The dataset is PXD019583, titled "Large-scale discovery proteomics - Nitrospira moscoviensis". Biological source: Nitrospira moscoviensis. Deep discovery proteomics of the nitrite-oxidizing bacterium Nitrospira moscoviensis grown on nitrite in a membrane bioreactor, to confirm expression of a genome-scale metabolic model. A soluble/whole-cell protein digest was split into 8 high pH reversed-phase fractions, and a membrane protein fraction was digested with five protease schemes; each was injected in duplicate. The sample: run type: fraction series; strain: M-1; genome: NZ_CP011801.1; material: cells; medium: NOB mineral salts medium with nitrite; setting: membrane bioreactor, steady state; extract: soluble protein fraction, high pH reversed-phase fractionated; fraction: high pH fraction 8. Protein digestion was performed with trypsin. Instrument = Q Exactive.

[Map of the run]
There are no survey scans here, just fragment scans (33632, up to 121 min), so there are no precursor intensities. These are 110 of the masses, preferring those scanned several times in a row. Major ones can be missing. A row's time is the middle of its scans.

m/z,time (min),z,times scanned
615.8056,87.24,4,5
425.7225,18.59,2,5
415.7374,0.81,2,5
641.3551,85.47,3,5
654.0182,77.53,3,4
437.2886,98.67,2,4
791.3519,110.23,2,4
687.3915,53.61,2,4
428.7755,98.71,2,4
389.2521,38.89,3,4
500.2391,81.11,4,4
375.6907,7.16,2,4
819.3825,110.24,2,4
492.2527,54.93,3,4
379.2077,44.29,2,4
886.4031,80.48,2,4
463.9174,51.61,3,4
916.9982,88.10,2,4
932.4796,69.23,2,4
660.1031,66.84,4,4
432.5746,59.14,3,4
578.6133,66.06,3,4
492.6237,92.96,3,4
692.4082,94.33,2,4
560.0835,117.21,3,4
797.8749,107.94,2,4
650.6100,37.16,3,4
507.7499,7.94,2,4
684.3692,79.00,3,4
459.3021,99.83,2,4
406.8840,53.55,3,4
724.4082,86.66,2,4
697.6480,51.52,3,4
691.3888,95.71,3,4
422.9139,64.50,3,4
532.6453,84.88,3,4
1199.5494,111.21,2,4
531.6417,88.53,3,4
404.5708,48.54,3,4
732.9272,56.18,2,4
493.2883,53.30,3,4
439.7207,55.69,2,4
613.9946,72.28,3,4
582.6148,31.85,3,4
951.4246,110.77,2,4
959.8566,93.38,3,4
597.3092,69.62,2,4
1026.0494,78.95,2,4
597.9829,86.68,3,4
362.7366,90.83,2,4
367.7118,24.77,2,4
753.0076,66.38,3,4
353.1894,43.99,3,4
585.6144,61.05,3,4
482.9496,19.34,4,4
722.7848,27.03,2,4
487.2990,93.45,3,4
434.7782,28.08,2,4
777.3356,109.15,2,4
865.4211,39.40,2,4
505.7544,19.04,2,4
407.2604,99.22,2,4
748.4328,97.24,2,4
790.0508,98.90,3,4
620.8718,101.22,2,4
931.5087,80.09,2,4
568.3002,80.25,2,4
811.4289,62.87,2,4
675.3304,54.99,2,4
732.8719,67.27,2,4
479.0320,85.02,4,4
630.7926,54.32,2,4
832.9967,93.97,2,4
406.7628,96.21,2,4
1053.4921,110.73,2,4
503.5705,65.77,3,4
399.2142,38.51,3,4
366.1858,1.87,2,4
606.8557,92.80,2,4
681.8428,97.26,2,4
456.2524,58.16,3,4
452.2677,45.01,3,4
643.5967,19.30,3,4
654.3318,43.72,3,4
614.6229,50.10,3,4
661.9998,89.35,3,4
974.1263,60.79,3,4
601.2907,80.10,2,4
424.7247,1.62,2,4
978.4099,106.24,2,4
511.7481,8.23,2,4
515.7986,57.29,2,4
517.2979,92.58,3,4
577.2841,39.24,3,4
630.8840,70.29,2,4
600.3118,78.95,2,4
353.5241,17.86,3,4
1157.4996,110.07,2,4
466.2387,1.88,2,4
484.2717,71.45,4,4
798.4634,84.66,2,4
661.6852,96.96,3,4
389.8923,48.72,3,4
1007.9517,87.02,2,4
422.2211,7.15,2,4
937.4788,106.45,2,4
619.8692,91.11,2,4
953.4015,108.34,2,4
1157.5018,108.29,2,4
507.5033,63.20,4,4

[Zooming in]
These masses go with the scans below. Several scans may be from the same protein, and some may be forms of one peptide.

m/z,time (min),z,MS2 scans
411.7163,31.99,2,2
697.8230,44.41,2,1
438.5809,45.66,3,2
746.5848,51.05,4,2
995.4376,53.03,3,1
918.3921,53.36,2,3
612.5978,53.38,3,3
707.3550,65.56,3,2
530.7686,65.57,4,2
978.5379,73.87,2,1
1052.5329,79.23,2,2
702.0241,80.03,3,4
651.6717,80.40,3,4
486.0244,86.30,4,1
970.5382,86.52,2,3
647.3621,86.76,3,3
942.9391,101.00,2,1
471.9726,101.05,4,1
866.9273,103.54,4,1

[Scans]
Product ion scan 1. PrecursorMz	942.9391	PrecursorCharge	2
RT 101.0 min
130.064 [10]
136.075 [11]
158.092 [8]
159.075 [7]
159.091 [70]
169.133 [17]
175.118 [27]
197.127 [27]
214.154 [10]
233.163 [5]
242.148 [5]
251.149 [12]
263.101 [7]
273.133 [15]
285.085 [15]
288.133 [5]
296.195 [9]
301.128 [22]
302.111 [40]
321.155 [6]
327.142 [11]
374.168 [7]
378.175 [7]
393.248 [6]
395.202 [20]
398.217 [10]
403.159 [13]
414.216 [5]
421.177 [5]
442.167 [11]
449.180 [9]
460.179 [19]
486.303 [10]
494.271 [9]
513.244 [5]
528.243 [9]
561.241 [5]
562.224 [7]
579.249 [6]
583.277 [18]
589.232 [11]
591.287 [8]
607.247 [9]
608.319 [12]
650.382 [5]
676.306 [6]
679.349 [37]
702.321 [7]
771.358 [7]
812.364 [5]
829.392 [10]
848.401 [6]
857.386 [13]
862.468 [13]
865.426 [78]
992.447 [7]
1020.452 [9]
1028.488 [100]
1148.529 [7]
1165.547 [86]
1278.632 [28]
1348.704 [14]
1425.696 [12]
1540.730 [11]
Marked peaks: y1 (175.12) | y3 (395.20) | y4 (494.27) | y6 (679.35) | y7 (865.43) | y8 (1028.49) | y9 (1165.55) | y9^2 (583.28) | y10 (1278.63) | y11 (1425.70) | y12 (1540.73) | b2 (159.08) | b4 (460.18) | b5 (607.25) | b7 (857.39) | b8 (1020.45) | y1-NH3 (158.09) | y2-NH3 (321.16) | y3-NH3 (378.18) | y5-NH3 (591.29) | y7-NH3 (848.40) | y9-NH3 (1148.53) | b3-H2O (327.14) | b4-H2O (442.17) | b5-H2O (589.23) | b6-H2O (702.32) | a5 (579.25) | a7 (829.39) | internal-LH (251.15) | internal-DF (263.10) | internal-HY-CO (273.13) | internal-TW (288.13) | internal-HY (301.13) | internal-WD (302.11) | internal-FLH (398.22) | internal-TWD (403.16) | internal-WDF (449.18) | internal-DFLH (513.24) | imm(Y) (136.08) | imm(W) (159.09)
What it could be:
- GTWDFLHYWANVGYR: 99%
Source protein: Uncharacterized protein (NITMOv2_1266, A0A0K2G9Z6)

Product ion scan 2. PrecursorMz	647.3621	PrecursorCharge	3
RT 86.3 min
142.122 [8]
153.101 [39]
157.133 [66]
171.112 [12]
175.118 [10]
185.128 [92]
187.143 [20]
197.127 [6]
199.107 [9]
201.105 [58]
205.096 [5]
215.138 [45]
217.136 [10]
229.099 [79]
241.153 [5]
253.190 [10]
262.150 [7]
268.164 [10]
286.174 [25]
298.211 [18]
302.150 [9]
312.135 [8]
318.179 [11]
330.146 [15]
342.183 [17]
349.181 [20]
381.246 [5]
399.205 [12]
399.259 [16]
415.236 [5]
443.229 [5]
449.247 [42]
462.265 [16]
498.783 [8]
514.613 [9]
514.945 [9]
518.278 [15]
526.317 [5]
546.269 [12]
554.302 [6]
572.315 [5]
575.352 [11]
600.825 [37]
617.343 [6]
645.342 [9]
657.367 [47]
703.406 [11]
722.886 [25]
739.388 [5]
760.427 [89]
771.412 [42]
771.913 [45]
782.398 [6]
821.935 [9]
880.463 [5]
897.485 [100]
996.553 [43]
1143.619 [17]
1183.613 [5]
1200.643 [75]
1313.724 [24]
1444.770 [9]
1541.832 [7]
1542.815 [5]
Marked peaks: y1 (175.12) | y2 (262.15) | y3 (349.18) | y4 (462.27) | y5 (575.35) | y6 (703.41) | y7 (760.43) | y8 (897.49) | y8^2 (449.25) | y9 (996.55) | y9^2 (498.78) | y10 (1143.62) | y10^2 (572.32) | y11 (1200.64) | y11^2 (600.83) | y12 (1313.72) | y12^2 (657.37) | y13 (1444.77) | y13^2 (722.89) | y14^2 (771.41) | y15^2 (821.94) | b2 (185.13) | b3 (298.21) | b4 (399.26) | y8-NH3 (880.46) | y11-NH3 (1183.61) | b4-H2O (381.25) | a2 (157.13) | internal-IG (171.11) | internal-IT-CO (187.14) | internal-IT-H2O (197.13) | internal-TP (199.11) | internal-PM-CO (201.11) | internal-GF (205.10) | internal-IT (215.14) | internal-PM (229.10) | internal-AIT-H2O (268.16) | internal-AIT (286.17) | internal-MIG (302.15) | internal-TPM-H2O (312.14) | internal-IGF (318.18) | internal-TPM (330.15) | internal-PMI (342.18) | internal-PMIG (399.21) | internal-ITPM (443.23) | internal-PMIGF (546.27) | internal-PMIGFV (645.34) | y14^2 13C (771.91)
What it could be:
- LAITPMIGFVHGQLLSSR: 99%
Source protein: Uncharacterized protein (NITMOv2_1266, A0A0K2G9Z6)

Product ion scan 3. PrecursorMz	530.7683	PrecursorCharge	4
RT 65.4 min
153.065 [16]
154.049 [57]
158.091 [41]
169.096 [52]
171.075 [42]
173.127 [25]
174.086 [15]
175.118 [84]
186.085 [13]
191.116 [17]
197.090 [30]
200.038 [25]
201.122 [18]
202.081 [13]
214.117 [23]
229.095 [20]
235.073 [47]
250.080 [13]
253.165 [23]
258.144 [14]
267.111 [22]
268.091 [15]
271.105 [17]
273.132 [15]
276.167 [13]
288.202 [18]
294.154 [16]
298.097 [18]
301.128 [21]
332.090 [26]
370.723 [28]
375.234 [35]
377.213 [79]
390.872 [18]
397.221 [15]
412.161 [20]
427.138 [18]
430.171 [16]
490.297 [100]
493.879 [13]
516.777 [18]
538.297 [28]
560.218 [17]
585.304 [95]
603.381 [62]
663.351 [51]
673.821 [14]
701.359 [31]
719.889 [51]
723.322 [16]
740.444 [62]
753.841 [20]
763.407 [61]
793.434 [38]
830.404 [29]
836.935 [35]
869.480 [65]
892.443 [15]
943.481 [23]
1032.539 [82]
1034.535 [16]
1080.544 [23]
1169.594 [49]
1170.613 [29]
Marked peaks: y1 (175.12) | y2 (276.17) | y3 (377.21) | y4 (490.30) | y5 (603.38) | y6 (740.44) | y6^2 (370.72) | y7 (869.48) | y8 (1032.54) | y8^2 (516.78) | y9 (1169.59) | y9^2 (585.30) | y11^2 (663.35) | y12^2 (719.89) | y13^2 (763.41) | y14^2 (836.94) | b2 (214.12) | y1-NH3 (158.09) | b2-NH3 (197.09) | b4-H2O (430.17) | internal-SL-CO (173.13) | internal-NS-CO (174.09) | internal-SL (201.12) | internal-NS (202.08) | internal-SM(+15.99) (235.07) | internal-SLG (258.14) | internal-HY-CO (273.13) | internal-GVH (294.15) | internal-HY (301.13)
What it could be:
- VNSM(+15.99)FSLGVHYEHLLTTR: 99%
Source protein: Uncharacterized protein (NITMOv2_1266, A0A0K2G9Z6)
Probably co-isolated: NAFDGIC(+57.02)HEHLEYYSLR, charge 4, m/z 531.74; its peaks: y2 (288.20) | y3 (375.23) | y4 (538.30) | y5 (701.36) | y6 (830.40) | y7 (943.48) | y8 (1080.54)

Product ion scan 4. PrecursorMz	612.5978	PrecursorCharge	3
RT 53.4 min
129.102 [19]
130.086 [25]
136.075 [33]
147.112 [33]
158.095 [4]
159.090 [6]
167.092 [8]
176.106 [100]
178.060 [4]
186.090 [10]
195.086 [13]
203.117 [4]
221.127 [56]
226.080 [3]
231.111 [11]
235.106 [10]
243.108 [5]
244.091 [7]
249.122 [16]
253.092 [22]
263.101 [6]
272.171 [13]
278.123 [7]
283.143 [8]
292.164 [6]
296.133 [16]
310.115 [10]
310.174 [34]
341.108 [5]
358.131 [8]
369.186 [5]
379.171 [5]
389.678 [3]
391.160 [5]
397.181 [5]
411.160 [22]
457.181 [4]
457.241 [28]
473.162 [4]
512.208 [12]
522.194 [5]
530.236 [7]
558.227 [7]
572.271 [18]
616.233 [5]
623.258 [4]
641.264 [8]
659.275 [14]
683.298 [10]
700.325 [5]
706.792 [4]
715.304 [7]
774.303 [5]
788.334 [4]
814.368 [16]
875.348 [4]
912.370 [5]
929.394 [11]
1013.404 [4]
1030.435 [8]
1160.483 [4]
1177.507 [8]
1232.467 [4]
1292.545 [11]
Marked peaks: y1 (147.11) | y2 (310.17) | y3 (457.24) | y4 (572.27) | y5 (700.33) | y6 (814.37) | y7 (929.39) | y8 (1030.44) | y9 (1177.51) | y10 (1292.55) | y11^2 (715.30) | b2 (249.12) | b6 (659.28) | y1-H2O (129.10) | y1-NH3 (130.09) | y2-H2O (292.16) | y4-NH3^2 (278.12) | y5-NH3 (683.30) | y7-NH3 (912.37) | y9-NH3 (1160.48) | y11-NH3^2 (706.79) | b2-H2O (231.11) | b6-H2O (641.26) | b7-H2O (788.33) | a2 (221.13) | internal-GH-CO (167.09) | internal-GH (195.09) | internal-DF-CO (235.11) | internal-NQ (243.11) | internal-QD (244.09) | internal-HD (253.09) | internal-DF (263.10) | internal-TGH (296.13) | internal-GHD (310.12) | internal-DNQ (358.13) | internal-QDF (391.16) | internal-TTGH (397.18) | internal-TGHD (411.16) | internal-GHDF (457.18) | internal-DNQD (473.16) | imm(Y) (136.08)
What it could be:
- FTTGHDFTDNQDFYK: 99%
Source protein: Uncharacterized protein (NITMOv2_1266, A0A0K2G9Z6)

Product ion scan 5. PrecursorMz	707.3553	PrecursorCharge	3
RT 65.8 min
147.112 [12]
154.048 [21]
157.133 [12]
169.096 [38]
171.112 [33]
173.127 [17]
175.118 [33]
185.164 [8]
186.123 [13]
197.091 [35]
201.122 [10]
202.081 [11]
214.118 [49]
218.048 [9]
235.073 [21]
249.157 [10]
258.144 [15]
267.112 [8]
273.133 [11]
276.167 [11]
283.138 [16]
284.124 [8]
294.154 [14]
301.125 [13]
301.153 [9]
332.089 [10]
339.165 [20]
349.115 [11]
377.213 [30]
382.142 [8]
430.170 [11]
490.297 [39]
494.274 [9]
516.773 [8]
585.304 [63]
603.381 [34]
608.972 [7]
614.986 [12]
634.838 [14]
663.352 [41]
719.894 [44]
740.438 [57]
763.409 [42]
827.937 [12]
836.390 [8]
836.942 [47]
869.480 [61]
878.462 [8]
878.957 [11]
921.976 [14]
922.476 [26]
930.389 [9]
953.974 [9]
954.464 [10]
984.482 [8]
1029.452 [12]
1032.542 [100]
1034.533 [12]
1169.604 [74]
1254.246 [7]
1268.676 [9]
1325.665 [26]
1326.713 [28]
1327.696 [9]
The same neutral mass as scan 3, in a different charge state and at about the same time. Recurring here: scan 3's y8, y8^2, y9, y9^2, y11^2, y12^2, y13^2 and y14^2.
Marked peaks: y1 (175.12) | y2 (276.17) | y3 (377.21) | y4 (490.30) | y5 (603.38) | y6 (740.44) | y7 (869.48) | y8 (1032.54) | y8^2 (516.77) | y9 (1169.60) | y9^2 (585.30) | y10 (1268.68) | y10^2 (634.84) | y11^2 (663.35) | y12^2 (719.89) | y13^2 (763.41) | y14^2 (836.94) | y16^2 (953.97) | b2 (214.12) | b3 (301.15) | y14-H2O^2 (827.94) | y16-CH4SO^2 (921.98) | b2-NH3 (197.09) | b3-H2O (283.14) | b3-NH3 (284.12) | b4-H2O (430.17) | a2 (186.12) | internal-LG (171.11) | internal-SL-CO (173.13) | internal-SL (201.12) | internal-NS (202.08) | internal-SM(+15.99) (235.07) | internal-SLG (258.14) | internal-GVH (294.15) | internal-NSM(+15.99) (349.12) | internal-SM(+15.99)F (382.14) | y16-CH4SO^2 13C (922.48)
What it could be:
- VNSM(+15.99)FSLGVHYEHLLTTR: 99%
Source protein: Uncharacterized protein (NITMOv2_1266, A0A0K2G9Z6)

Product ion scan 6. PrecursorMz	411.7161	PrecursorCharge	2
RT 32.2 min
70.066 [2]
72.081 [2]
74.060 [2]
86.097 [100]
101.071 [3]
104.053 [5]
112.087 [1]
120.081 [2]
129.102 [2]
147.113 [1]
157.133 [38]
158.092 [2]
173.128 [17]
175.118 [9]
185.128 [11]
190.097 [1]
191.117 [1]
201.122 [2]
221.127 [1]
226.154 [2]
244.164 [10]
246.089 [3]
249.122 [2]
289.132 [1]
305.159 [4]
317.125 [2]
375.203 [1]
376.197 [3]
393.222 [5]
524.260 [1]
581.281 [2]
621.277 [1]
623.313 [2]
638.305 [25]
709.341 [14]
Marked peaks: y1 (175.12) | y3 (393.22) | y4 (524.26) | y5 (581.28) | y6 (638.31) | y7 (709.34) | b2 (185.13) | y1-NH3 (158.09) | y2-NH3 (305.16) | y3-NH3 (376.20) | y6-NH3 (621.28) | a2 (157.13) | internal-GGM (246.09) | internal-AGGM (317.13) | imm(L/I) (86.10) | imm(M) (104.05) | imm(R-NH3) (112.09) | imm(F) (120.08)
What it could be:
- LAGGMAFR: 99%
Source protein: Uncharacterized protein (NITMOv2_1266, A0A0K2G9Z6)

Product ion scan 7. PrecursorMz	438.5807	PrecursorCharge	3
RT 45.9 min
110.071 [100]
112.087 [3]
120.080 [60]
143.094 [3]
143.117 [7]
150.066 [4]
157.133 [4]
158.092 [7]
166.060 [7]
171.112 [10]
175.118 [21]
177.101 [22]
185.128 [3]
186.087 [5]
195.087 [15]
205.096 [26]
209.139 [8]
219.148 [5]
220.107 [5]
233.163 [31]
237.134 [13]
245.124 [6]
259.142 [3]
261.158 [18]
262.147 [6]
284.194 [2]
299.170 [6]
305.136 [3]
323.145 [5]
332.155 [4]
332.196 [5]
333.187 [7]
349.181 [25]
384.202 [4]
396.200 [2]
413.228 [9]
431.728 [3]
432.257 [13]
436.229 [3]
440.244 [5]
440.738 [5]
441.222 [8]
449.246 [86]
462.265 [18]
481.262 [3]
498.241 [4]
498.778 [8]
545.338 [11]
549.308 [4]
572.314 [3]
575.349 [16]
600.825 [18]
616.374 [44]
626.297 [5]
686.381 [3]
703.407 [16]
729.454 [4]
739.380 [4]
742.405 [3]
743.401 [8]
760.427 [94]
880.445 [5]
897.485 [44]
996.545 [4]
Against scan 2, the neutral mass is about 626.34 Da lighter. Recurring here: that scan's y6, y7, y8, y8^2, y9, y9^2, y10^2 and y11^2.
Marked peaks: y1 (175.12) | y2 (262.15) | y3 (349.18) | y4 (462.27) | y5 (575.35) | y6 (703.41) | y7 (760.43) | y8 (897.49) | y8^2 (449.25) | y9 (996.55) | y9^2 (498.78) | y10^2 (572.31) | y11^2 (600.83) | b2 (171.11) | b7 (739.38) | y1-NH3 (158.09) | y2-NH3 (245.12) | y3-NH3 (332.16) | y6-NH3 (686.38) | y7-NH3 (743.40) | y8-H2O^2 (440.24) | y8-NH3^2 (440.74) | a2 (143.12) | internal-GF-CO (177.10) | internal-GQ (186.09) | internal-HG (195.09) | internal-GF (205.10) | internal-VH-CO (209.14) | internal-VH (237.13) | internal-GQL (299.17) | internal-HGQ (323.15) | internal-FVH (384.20) | internal-HGQL (436.23) | internal-GFVH (441.22) | imm(H) (110.07) | imm(R-NH3) (112.09) | imm(F) (120.08)
What it could be:
- IGFVHGQLLSSR: 99%
Source protein: Uncharacterized protein (NITMOv2_1266, A0A0K2G9Z6)

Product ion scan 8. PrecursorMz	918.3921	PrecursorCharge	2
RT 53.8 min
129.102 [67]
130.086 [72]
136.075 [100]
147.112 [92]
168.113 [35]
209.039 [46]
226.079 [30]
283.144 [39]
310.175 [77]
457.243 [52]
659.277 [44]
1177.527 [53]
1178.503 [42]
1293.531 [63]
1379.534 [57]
The same neutral mass as scan 4, at another charge and at about the same time. The peaks in common include that scan's b6, y1, y2, y3 and y9.
Marked peaks: y1 (147.11) | y2 (310.18) | y3 (457.24) | y9 (1177.53) | b6 (659.28) | b12 (1379.53) | y1-H2O (129.10) | y1-NH3 (130.09) | imm(Y) (136.08)
What it could be:
- FTTGHDFTDNQDFYK: 90%
Source protein: Uncharacterized protein (NITMOv2_1266, A0A0K2G9Z6)

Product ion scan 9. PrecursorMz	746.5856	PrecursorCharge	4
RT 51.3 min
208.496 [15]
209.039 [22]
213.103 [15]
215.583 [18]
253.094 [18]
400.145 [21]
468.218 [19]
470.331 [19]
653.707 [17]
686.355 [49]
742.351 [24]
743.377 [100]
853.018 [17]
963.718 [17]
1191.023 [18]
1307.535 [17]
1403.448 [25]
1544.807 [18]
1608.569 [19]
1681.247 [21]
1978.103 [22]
Marked peaks: y7 (686.36) | y8 (743.38) | y16^2 (742.35) | b5-H2O (400.15) | internal-PAAGGN (468.22)
What it could be:
- SEGGSPGDTGPTC(+57.02)TPVPAAGGNC(+57.02)LGPTQGGAR: 60%
- something unlisted: 40%
Source protein: Uncharacterized protein (NITMOv2_1266, A0A0K2G9Z6), if the peptide is right

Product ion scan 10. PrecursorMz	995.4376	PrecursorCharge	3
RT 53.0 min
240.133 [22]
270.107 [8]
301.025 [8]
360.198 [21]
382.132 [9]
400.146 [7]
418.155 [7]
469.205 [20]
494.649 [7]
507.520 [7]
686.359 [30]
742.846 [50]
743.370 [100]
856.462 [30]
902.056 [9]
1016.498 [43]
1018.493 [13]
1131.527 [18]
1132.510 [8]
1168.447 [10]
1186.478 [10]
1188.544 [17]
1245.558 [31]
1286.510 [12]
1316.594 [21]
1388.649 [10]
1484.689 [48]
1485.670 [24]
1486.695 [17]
Marked peaks: y4 (360.20) | y7 (686.36) | y8 (743.37) | y9 (856.46) | y10 (1016.50) | y11 (1131.53) | y12 (1188.54) | y13 (1245.56) | y14 (1316.59) | y16 (1484.69) | y16^2 (742.85) | b5 (418.16) | b5-H2O (400.15) | b14-H2O (1286.51) | internal-PAA (240.13) | internal-PGD (270.11) | internal-PAAGGN(+0.98) (469.21)
What it could be:
- SEGGSPGDTGPTC(+57.02)TPVPAAGGN(+0.98)C(+57.02)LGPTQGGAR: 90%
Source protein: Uncharacterized protein (NITMOv2_1266, A0A0K2G9Z6)

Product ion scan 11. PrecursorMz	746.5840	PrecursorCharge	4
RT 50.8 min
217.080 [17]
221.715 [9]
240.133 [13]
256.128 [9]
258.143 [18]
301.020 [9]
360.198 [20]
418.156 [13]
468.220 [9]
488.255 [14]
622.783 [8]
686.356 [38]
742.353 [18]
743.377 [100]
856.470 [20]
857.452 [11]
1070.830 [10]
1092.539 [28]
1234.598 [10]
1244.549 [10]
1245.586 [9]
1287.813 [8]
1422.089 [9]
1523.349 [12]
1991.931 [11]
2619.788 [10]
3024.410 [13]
Relative to scan 10, the neutral mass is about 0.98 Da lighter. The peaks in common include scan 10's b5, y4, y7 and y8. Moved by the same mass, divided by the ion's charge: that scan's y16^2 to 742.35.
Marked peaks: y4 (360.20) | y5 (488.26) | y7 (686.36) | y8 (743.38) | y16^2 (742.35) | b2 (217.08) | b5 (418.16) | internal-PAA (240.13) | internal-TGP (256.13) | internal-PAAGGN (468.22)
What it could be:
- SEGGSPGDTGPTC(+57.02)TPVPAAGGNC(+57.02)LGPTQGGAR: 90%
Source protein: Uncharacterized protein (NITMOv2_1266, A0A0K2G9Z6)

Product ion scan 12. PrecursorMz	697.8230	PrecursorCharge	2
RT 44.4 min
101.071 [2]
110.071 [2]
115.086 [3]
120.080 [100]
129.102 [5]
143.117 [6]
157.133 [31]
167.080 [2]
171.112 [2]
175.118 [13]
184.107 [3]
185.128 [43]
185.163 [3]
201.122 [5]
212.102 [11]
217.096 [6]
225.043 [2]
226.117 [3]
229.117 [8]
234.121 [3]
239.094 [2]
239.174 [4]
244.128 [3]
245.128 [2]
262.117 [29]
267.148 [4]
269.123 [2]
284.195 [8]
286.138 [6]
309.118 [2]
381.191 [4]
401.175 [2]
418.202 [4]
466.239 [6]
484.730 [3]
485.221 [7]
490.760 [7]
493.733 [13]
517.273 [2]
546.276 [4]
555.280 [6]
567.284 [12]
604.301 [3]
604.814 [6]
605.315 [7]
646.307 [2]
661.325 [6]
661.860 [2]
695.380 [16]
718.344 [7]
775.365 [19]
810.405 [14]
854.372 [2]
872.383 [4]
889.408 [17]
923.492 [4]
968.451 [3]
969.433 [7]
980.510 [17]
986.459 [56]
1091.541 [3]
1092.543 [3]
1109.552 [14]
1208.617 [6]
Marked peaks: y1 (175.12) | y3 (418.20) | y4 (517.27) | y5 (604.30) | y6 (661.33) | y7 (718.34) | y8 (775.37) | y9 (889.41) | y10 (986.46) | y10^2 (493.73) | b3 (262.12) | y3-NH3 (401.18) | y9-NH3 (872.38) | y10-H2O (968.45) | y10-NH3 (969.43) | y10-H2O^2 (484.73) | y10-NH3^2 (485.22) | a3 (234.12) | internal-PN-CO (184.11) | internal-PN (212.10) | internal-GSV-H2O (226.12) | internal-GSV (244.13) | internal-FP (245.13) | internal-PNG (269.12) | imm(F) (120.08)
What it could be:
- GGFFPNGGGSVNER: 99%
Source protein: Uncharacterized protein (NITMOv2_1266, A0A0K2G9Z6)
Probably co-isolated: ALVEGIDKTGFSR, charge 2, m/z 696.88; its peaks: b2 (185.13) | b3 (284.20) | y4 (466.24) | y5 (567.28) | y6 (695.38) | y7 (810.41) | y8 (923.49) | y9 (980.51) | y10 (1109.55) | y11 (1208.62)

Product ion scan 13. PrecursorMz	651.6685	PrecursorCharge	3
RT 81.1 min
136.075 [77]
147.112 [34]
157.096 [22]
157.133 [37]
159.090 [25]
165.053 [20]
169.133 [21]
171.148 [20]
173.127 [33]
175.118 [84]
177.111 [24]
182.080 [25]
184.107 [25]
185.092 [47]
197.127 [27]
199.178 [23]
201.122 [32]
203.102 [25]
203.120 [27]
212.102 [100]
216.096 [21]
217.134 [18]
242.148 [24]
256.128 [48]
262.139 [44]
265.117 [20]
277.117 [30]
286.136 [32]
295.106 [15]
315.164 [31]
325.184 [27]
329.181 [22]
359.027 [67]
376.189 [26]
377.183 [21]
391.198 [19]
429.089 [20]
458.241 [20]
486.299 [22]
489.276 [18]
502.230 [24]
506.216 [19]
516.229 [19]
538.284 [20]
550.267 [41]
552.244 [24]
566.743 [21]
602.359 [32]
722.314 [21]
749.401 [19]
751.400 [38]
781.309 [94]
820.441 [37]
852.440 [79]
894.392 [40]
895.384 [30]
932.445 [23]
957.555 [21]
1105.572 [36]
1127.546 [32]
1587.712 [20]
Marked peaks: y1 (147.11) | y2 (262.14) | y4 (538.28) | y6 (751.40) | y7 (852.44) | b2 (203.10) | b2-H2O (185.09) | b3-H2O (256.13) | internal-TVN (315.16) | internal-PNI (325.18) | internal-NIT (329.18) | internal-VNY (377.18) | internal-NYI (391.20) | imm(Y) (136.08)
What it could be:
- TTAFEGAVPNITVNYIDK: 90%
Source protein: Uncharacterized protein (NITMOv2_1266, A0A0K2G9Z6)

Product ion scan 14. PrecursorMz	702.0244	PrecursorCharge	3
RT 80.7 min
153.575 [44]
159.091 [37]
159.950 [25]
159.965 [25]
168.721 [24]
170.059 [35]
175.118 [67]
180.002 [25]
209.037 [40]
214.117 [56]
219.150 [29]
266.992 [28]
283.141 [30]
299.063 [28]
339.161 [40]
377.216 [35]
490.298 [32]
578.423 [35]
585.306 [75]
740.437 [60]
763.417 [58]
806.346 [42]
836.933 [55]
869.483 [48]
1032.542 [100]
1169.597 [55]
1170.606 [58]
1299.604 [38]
Against scan 5, the neutral mass is about 15.99 Da lighter. The peaks in common include that scan's y4, y6, y7, y8, y9, y9^2, y13^2 and y14^2.
Marked peaks: y1 (175.12) | y3 (377.22) | y4 (490.30) | y6 (740.44) | y7 (869.48) | y8 (1032.54) | y9 (1169.60) | y9^2 (585.31) | y13^2 (763.42) | y14^2 (836.93) | b2 (214.12) | b3-H2O (283.14) | y9 13C (1170.61)
What it could be:
- VNSMFSLGVHYEHLLTTR: 99%
Source protein: Uncharacterized protein (NITMOv2_1266, A0A0K2G9Z6)

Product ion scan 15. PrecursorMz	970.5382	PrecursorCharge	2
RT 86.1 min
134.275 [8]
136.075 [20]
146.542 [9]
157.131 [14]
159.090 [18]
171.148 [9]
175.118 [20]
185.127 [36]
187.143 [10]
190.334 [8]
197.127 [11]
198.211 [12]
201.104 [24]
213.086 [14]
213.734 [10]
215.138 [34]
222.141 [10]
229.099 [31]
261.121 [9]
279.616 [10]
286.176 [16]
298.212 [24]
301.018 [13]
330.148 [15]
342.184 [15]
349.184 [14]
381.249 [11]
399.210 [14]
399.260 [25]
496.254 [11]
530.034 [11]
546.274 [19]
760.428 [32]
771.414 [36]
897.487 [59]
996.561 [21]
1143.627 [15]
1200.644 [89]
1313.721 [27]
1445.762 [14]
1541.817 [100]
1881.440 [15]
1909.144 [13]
Same neutral mass as scan 2, in a different charge state and at about the same time. The peaks in common include that scan's y3, y7, y8, y9, y10, y11, y12 and y14^2.
Marked peaks: y1 (175.12) | y3 (349.18) | y7 (760.43) | y8 (897.49) | y9 (996.56) | y10 (1143.63) | y11 (1200.64) | y12 (1313.72) | y14 (1541.82) | y14^2 (771.41) | b2 (185.13) | b3 (298.21) | b4 (399.26) | b4-H2O (381.25) | a2 (157.13) | internal-IT-CO (187.14) | internal-IT-H2O (197.13) | internal-PM-CO (201.10) | internal-IT (215.14) | internal-PM (229.10) | internal-AIT (286.18) | internal-TPM (330.15) | internal-PMI (342.18) | internal-PMIGF (546.27)
What it could be:
- LAITPMIGFVHGQLLSSR: 99%
Source protein: Uncharacterized protein (NITMOv2_1266, A0A0K2G9Z6)

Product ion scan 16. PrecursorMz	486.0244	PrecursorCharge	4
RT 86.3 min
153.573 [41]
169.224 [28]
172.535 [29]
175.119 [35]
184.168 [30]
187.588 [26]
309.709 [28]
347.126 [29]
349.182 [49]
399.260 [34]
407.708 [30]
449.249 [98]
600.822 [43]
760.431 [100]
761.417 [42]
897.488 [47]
Marked peaks: y1 (175.12) | y3 (349.18) | y7 (760.43) | y8 (897.49) | y8^2 (449.25) | y11^2 (600.82) | b4 (399.26)
What it could be:
- LAITPMIGFVHGQLLSSR isolated at M+1: 90%
Source protein: Uncharacterized protein (NITMOv2_1266, A0A0K2G9Z6)

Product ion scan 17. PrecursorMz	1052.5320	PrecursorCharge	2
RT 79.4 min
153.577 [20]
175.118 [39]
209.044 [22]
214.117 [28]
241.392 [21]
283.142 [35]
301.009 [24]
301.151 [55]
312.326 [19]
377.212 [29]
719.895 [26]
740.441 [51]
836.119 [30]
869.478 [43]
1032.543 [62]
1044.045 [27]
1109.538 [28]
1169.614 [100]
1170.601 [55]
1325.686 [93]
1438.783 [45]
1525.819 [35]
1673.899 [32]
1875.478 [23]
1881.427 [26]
The same neutral mass as scan 14, at another charge. Shared peaks include that scan's b2, y1, y3, y6, y7, y8 and y9.
Marked peaks: y1 (175.12) | y3 (377.21) | y6 (740.44) | y7 (869.48) | y8 (1032.54) | y9 (1169.61) | y11 (1325.69) | y12 (1438.78) | y12^2 (719.90) | y13 (1525.82) | b2 (214.12) | b3 (301.15) | b3-H2O (283.14)
What it could be:
- VNSMFSLGVHYEHLLTTR: 99%
Source protein: Uncharacterized protein (NITMOv2_1266, A0A0K2G9Z6)

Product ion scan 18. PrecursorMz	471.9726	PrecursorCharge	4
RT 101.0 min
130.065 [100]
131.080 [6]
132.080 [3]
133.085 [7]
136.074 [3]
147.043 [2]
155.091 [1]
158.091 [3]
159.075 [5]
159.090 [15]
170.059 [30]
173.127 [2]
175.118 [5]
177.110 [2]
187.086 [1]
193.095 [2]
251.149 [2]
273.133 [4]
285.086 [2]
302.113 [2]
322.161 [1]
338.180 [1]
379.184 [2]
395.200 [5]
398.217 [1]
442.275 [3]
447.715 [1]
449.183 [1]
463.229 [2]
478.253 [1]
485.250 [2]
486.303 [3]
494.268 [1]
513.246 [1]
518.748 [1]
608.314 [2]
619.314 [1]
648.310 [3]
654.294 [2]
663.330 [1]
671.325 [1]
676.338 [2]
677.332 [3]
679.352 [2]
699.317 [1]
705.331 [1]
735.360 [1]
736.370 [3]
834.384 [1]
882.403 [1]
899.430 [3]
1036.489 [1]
Same neutral mass as scan 1, in a different charge state and at about the same time. The peaks in common include that scan's b2, y1, y3, y4 and y6.
Marked peaks: y1 (175.12) | y2 (338.18) | y3 (395.20) | y4 (494.27) | y5 (608.31) | y6 (679.35) | b2 (159.08) | y1-NH3 (158.09) | a2 (131.08) | imm(Y) (136.07) | imm(W) (159.09)
What it could be:
- GTWDFLHYWANVGYR: 99%
Source protein: Uncharacterized protein (NITMOv2_1266, A0A0K2G9Z6)

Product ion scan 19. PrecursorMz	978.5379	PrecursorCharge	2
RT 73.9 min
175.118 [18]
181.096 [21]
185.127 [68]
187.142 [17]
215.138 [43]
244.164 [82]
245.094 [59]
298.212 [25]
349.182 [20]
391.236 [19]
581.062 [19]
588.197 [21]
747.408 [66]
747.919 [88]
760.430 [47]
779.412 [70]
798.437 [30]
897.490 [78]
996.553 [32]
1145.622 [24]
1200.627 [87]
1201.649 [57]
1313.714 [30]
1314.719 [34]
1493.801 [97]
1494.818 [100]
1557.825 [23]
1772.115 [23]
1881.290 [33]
Compared with scan 2, the neutral mass is about 16.00 Da heavier. Recurring here: that scan's b3, y1, y3, y7, y8, y9, y11 and y12. Shifted by that mass, divided by the ion's charge: that scan's y14^2 to 779.41.
Marked peaks: y1 (175.12) | y3 (349.18) | y7 (760.43) | y8 (897.49) | y9 (996.55) | y11 (1200.63) | y12 (1313.71) | y14 (1557.83) | y14^2 (779.41) | b2 (185.13) | b3 (298.21) | b14 (1494.82) | b14^2 (747.92) | y14-CH4SO^2 (747.41) | internal-IT-CO (187.14) | internal-IT (215.14) | internal-PM(+15.99) (245.09) | y12 13C (1314.72)
What it could be:
- LAITPM(+15.99)IGFVHGQLLSSR: 99%
Source protein: Uncharacterized protein (NITMOv2_1266, A0A0K2G9Z6)

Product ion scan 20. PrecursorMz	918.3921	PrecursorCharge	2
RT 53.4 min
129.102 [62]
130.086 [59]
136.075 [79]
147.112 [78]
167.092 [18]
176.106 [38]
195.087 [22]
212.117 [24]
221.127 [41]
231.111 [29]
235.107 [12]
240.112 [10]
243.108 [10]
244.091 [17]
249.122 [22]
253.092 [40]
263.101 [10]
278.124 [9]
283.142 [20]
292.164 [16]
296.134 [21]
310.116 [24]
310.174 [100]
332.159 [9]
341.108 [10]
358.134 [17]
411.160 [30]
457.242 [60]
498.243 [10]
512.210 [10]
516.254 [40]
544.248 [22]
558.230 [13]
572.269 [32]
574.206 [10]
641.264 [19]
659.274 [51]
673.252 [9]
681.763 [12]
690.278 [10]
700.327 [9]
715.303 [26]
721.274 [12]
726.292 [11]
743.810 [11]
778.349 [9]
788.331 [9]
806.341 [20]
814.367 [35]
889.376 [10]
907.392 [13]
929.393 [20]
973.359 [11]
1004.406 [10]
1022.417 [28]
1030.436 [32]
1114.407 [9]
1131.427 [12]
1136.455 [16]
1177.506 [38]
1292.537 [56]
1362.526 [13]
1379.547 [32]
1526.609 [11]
Same precursor as scan 8 and at about the same time. Recurring here: that scan's b6, b12, y1, y2, y3 and y9.
Marked peaks: y1 (147.11) | y2 (310.17) | y3 (457.24) | y4 (572.27) | y5 (700.33) | y6 (814.37) | y7 (929.39) | y8 (1030.44) | y9 (1177.51) | y10 (1292.54) | y11^2 (715.30) | y12^2 (743.81) | b2 (249.12) | b5 (544.25) | b6 (659.27) | b7 (806.34) | b8 (907.39) | b9 (1022.42) | b10 (1136.46) | b12 (1379.55) | b12^2 (690.28) | b13 (1526.61) | y1-H2O (129.10) | y1-NH3 (130.09) | y2-H2O (292.16) | b2-H2O (231.11) | b3-H2O (332.16) | b6-H2O (641.26) | b7-H2O (788.33) | b8-H2O (889.38) | b9-H2O (1004.41) | b12-NH3 (1362.53) | b12-NH3^2 (681.76) | a2 (221.13) | a5 (516.25) | a7 (778.35) | internal-GH-CO (167.09) | internal-GH (195.09) | internal-DF-CO (235.11) | internal-NQ (243.11) | internal-QD (244.09) | internal-HD (253.09) | internal-DF (263.10) | internal-TGH-H2O (278.12) | internal-TGH (296.13) | internal-DNQ (358.13) | internal-TGHD (411.16) | imm(Y) (136.08)
What it could be:
- FTTGHDFTDNQDFYK: 99%
Source protein: Uncharacterized protein (NITMOv2_1266, A0A0K2G9Z6)

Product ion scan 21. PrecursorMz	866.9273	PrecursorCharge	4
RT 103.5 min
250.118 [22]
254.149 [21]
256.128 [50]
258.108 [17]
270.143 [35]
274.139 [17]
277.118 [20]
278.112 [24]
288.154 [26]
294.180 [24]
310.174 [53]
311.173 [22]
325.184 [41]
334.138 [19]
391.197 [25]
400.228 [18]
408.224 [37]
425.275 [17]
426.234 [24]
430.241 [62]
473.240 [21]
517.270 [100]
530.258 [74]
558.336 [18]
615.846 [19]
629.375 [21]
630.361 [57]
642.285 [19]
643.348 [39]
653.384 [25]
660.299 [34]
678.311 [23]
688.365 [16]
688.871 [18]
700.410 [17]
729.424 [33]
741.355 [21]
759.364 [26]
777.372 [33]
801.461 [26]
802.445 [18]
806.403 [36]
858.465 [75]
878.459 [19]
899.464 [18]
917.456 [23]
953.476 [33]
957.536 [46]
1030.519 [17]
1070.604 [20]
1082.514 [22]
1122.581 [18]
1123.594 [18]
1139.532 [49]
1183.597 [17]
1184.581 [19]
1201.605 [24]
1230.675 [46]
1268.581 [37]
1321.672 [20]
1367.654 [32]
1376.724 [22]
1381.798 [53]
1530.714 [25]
Marked peaks: y2 (310.17) | y3 (473.24) | y4 (530.26) | y5 (643.35) | y6 (806.40) | y7 (953.48) | y8 (1082.51) | y9 (1139.53) | y10 (1268.58) | y11 (1367.65) | y12 (1530.71) | b3 (274.14) | b7 (678.31) | b8 (777.37) | b3-H2O (256.13) | b7-H2O (660.30) | b8-H2O (759.36) | b12-H2O (1184.58) | b22-NH3^2 (1183.60) | internal-EGA (258.11) | internal-VPN (311.17) | internal-PNI (325.18) | internal-FEG (334.14) | internal-NYI (391.20) | internal-PNIT (426.23)
What it could be:
- TTAFEGAVPNITVNYIDKYVEGEFYLGYYK: 90%
Source protein: Uncharacterized protein (NITMOv2_1266, A0A0K2G9Z6)

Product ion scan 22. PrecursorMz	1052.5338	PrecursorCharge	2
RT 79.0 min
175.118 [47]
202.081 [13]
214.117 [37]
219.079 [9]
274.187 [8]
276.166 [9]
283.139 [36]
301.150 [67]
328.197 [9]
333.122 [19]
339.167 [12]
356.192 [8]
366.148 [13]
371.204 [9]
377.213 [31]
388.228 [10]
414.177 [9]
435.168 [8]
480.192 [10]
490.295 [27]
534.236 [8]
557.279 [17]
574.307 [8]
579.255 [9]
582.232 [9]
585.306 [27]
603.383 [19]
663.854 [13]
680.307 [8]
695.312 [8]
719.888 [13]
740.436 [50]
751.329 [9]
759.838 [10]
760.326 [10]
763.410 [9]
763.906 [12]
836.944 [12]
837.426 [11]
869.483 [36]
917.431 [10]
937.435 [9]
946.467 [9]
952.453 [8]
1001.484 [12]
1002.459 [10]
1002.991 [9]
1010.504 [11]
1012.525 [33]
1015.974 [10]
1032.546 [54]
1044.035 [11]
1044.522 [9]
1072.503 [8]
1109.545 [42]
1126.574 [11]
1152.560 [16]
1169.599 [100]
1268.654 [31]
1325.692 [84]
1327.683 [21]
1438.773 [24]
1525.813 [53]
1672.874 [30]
Same neutral mass as scan 14, in a different charge state, but 2 min earlier. The peaks in common include scan 14's y4, y6, y7, y8, y9, y9^2, y13^2 and y14^2.
Marked peaks: y1 (175.12) | y2 (276.17) | y3 (377.21) | y4 (490.30) | y5 (603.38) | y6 (740.44) | y7 (869.48) | y8 (1032.55) | y9 (1169.60) | y9^2 (585.31) | y10 (1268.65) | y11 (1325.69) | y12 (1438.77) | y12^2 (719.89) | y13 (1525.81) | y13^2 (763.41) | y14 (1672.87) | y14^2 (836.94) | y17^2 (1002.99) | b2 (214.12) | b3 (301.15) | b5 (579.26) | y9-NH3 (1152.56) | b3-H2O (283.14) | b4-H2O (414.18) | p-NH3^2 (1044.04) | internal-NS (202.08) | internal-SM (219.08) | internal-NSM (333.12) | internal-SMF (366.15) | internal-NSMF (480.19) | y13^2 13C (763.91)
What it could be:
- VNSMFSLGVHYEHLLTTR: 99%
Source protein: Uncharacterized protein (NITMOv2_1266, A0A0K2G9Z6)

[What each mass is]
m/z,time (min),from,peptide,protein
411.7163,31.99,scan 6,LAGGMAFR,Uncharacterized protein (A0A0K2G9Z6)
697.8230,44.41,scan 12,GGFFPNGGGSVNER,Uncharacterized protein (A0A0K2G9Z6)
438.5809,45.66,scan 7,IGFVHGQLLSSR,Uncharacterized protein (A0A0K2G9Z6)
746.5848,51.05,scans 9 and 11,SEGGSPGDTGPTC(+57.02)TPVPAAGGNC(+57.02)LGPTQGGAR,Uncharacterized protein (A0A0K2G9Z6)
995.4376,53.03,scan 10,SEGGSPGDTGPTC(+57.02)TPVPAAGGN(+0.98)C(+57.02)LGPTQGGAR,Uncharacterized protein (A0A0K2G9Z6)
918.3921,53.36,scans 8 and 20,FTTGHDFTDNQDFYK,Uncharacterized protein (A0A0K2G9Z6)
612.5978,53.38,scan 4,FTTGHDFTDNQDFYK,Uncharacterized protein (A0A0K2G9Z6)
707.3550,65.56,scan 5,VNSM(+15.99)FSLGVHYEHLLTTR,Uncharacterized protein (A0A0K2G9Z6)
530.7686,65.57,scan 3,VNSM(+15.99)FSLGVHYEHLLTTR,Uncharacterized protein (A0A0K2G9Z6)
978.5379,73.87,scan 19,LAITPM(+15.99)IGFVHGQLLSSR,Uncharacterized protein (A0A0K2G9Z6)
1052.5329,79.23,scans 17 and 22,VNSMFSLGVHYEHLLTTR,Uncharacterized protein (A0A0K2G9Z6)
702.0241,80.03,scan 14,VNSMFSLGVHYEHLLTTR,Uncharacterized protein (A0A0K2G9Z6)
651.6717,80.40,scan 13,TTAFEGAVPNITVNYIDK,Uncharacterized protein (A0A0K2G9Z6)
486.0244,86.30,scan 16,LAITPMIGFVHGQLLSSR isolated at M+1,Uncharacterized protein (A0A0K2G9Z6)
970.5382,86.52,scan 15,LAITPMIGFVHGQLLSSR,Uncharacterized protein (A0A0K2G9Z6)
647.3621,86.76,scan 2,LAITPMIGFVHGQLLSSR,Uncharacterized protein (A0A0K2G9Z6)
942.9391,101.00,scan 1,GTWDFLHYWANVGYR,Uncharacterized protein (A0A0K2G9Z6)
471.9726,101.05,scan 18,GTWDFLHYWANVGYR,Uncharacterized protein (A0A0K2G9Z6)
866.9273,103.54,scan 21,TTAFEGAVPNITVNYIDKYVEGEFYLGYYK,Uncharacterized protein (A0A0K2G9Z6)

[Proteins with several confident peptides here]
- Scans 1, 2, 3, 4, 5, 6, 7, 8, 10, 11, 12, 13, 14, 15, 16, 17, 18, 19, 20, 21 and 22: 10 peptides of Uncharacterized protein (NITMOv2_1266, A0A0K2G9Z6). These scans cover residues 141-202, 206-270 and 293-315 of its 322 residues. Scan 9 may belong here too.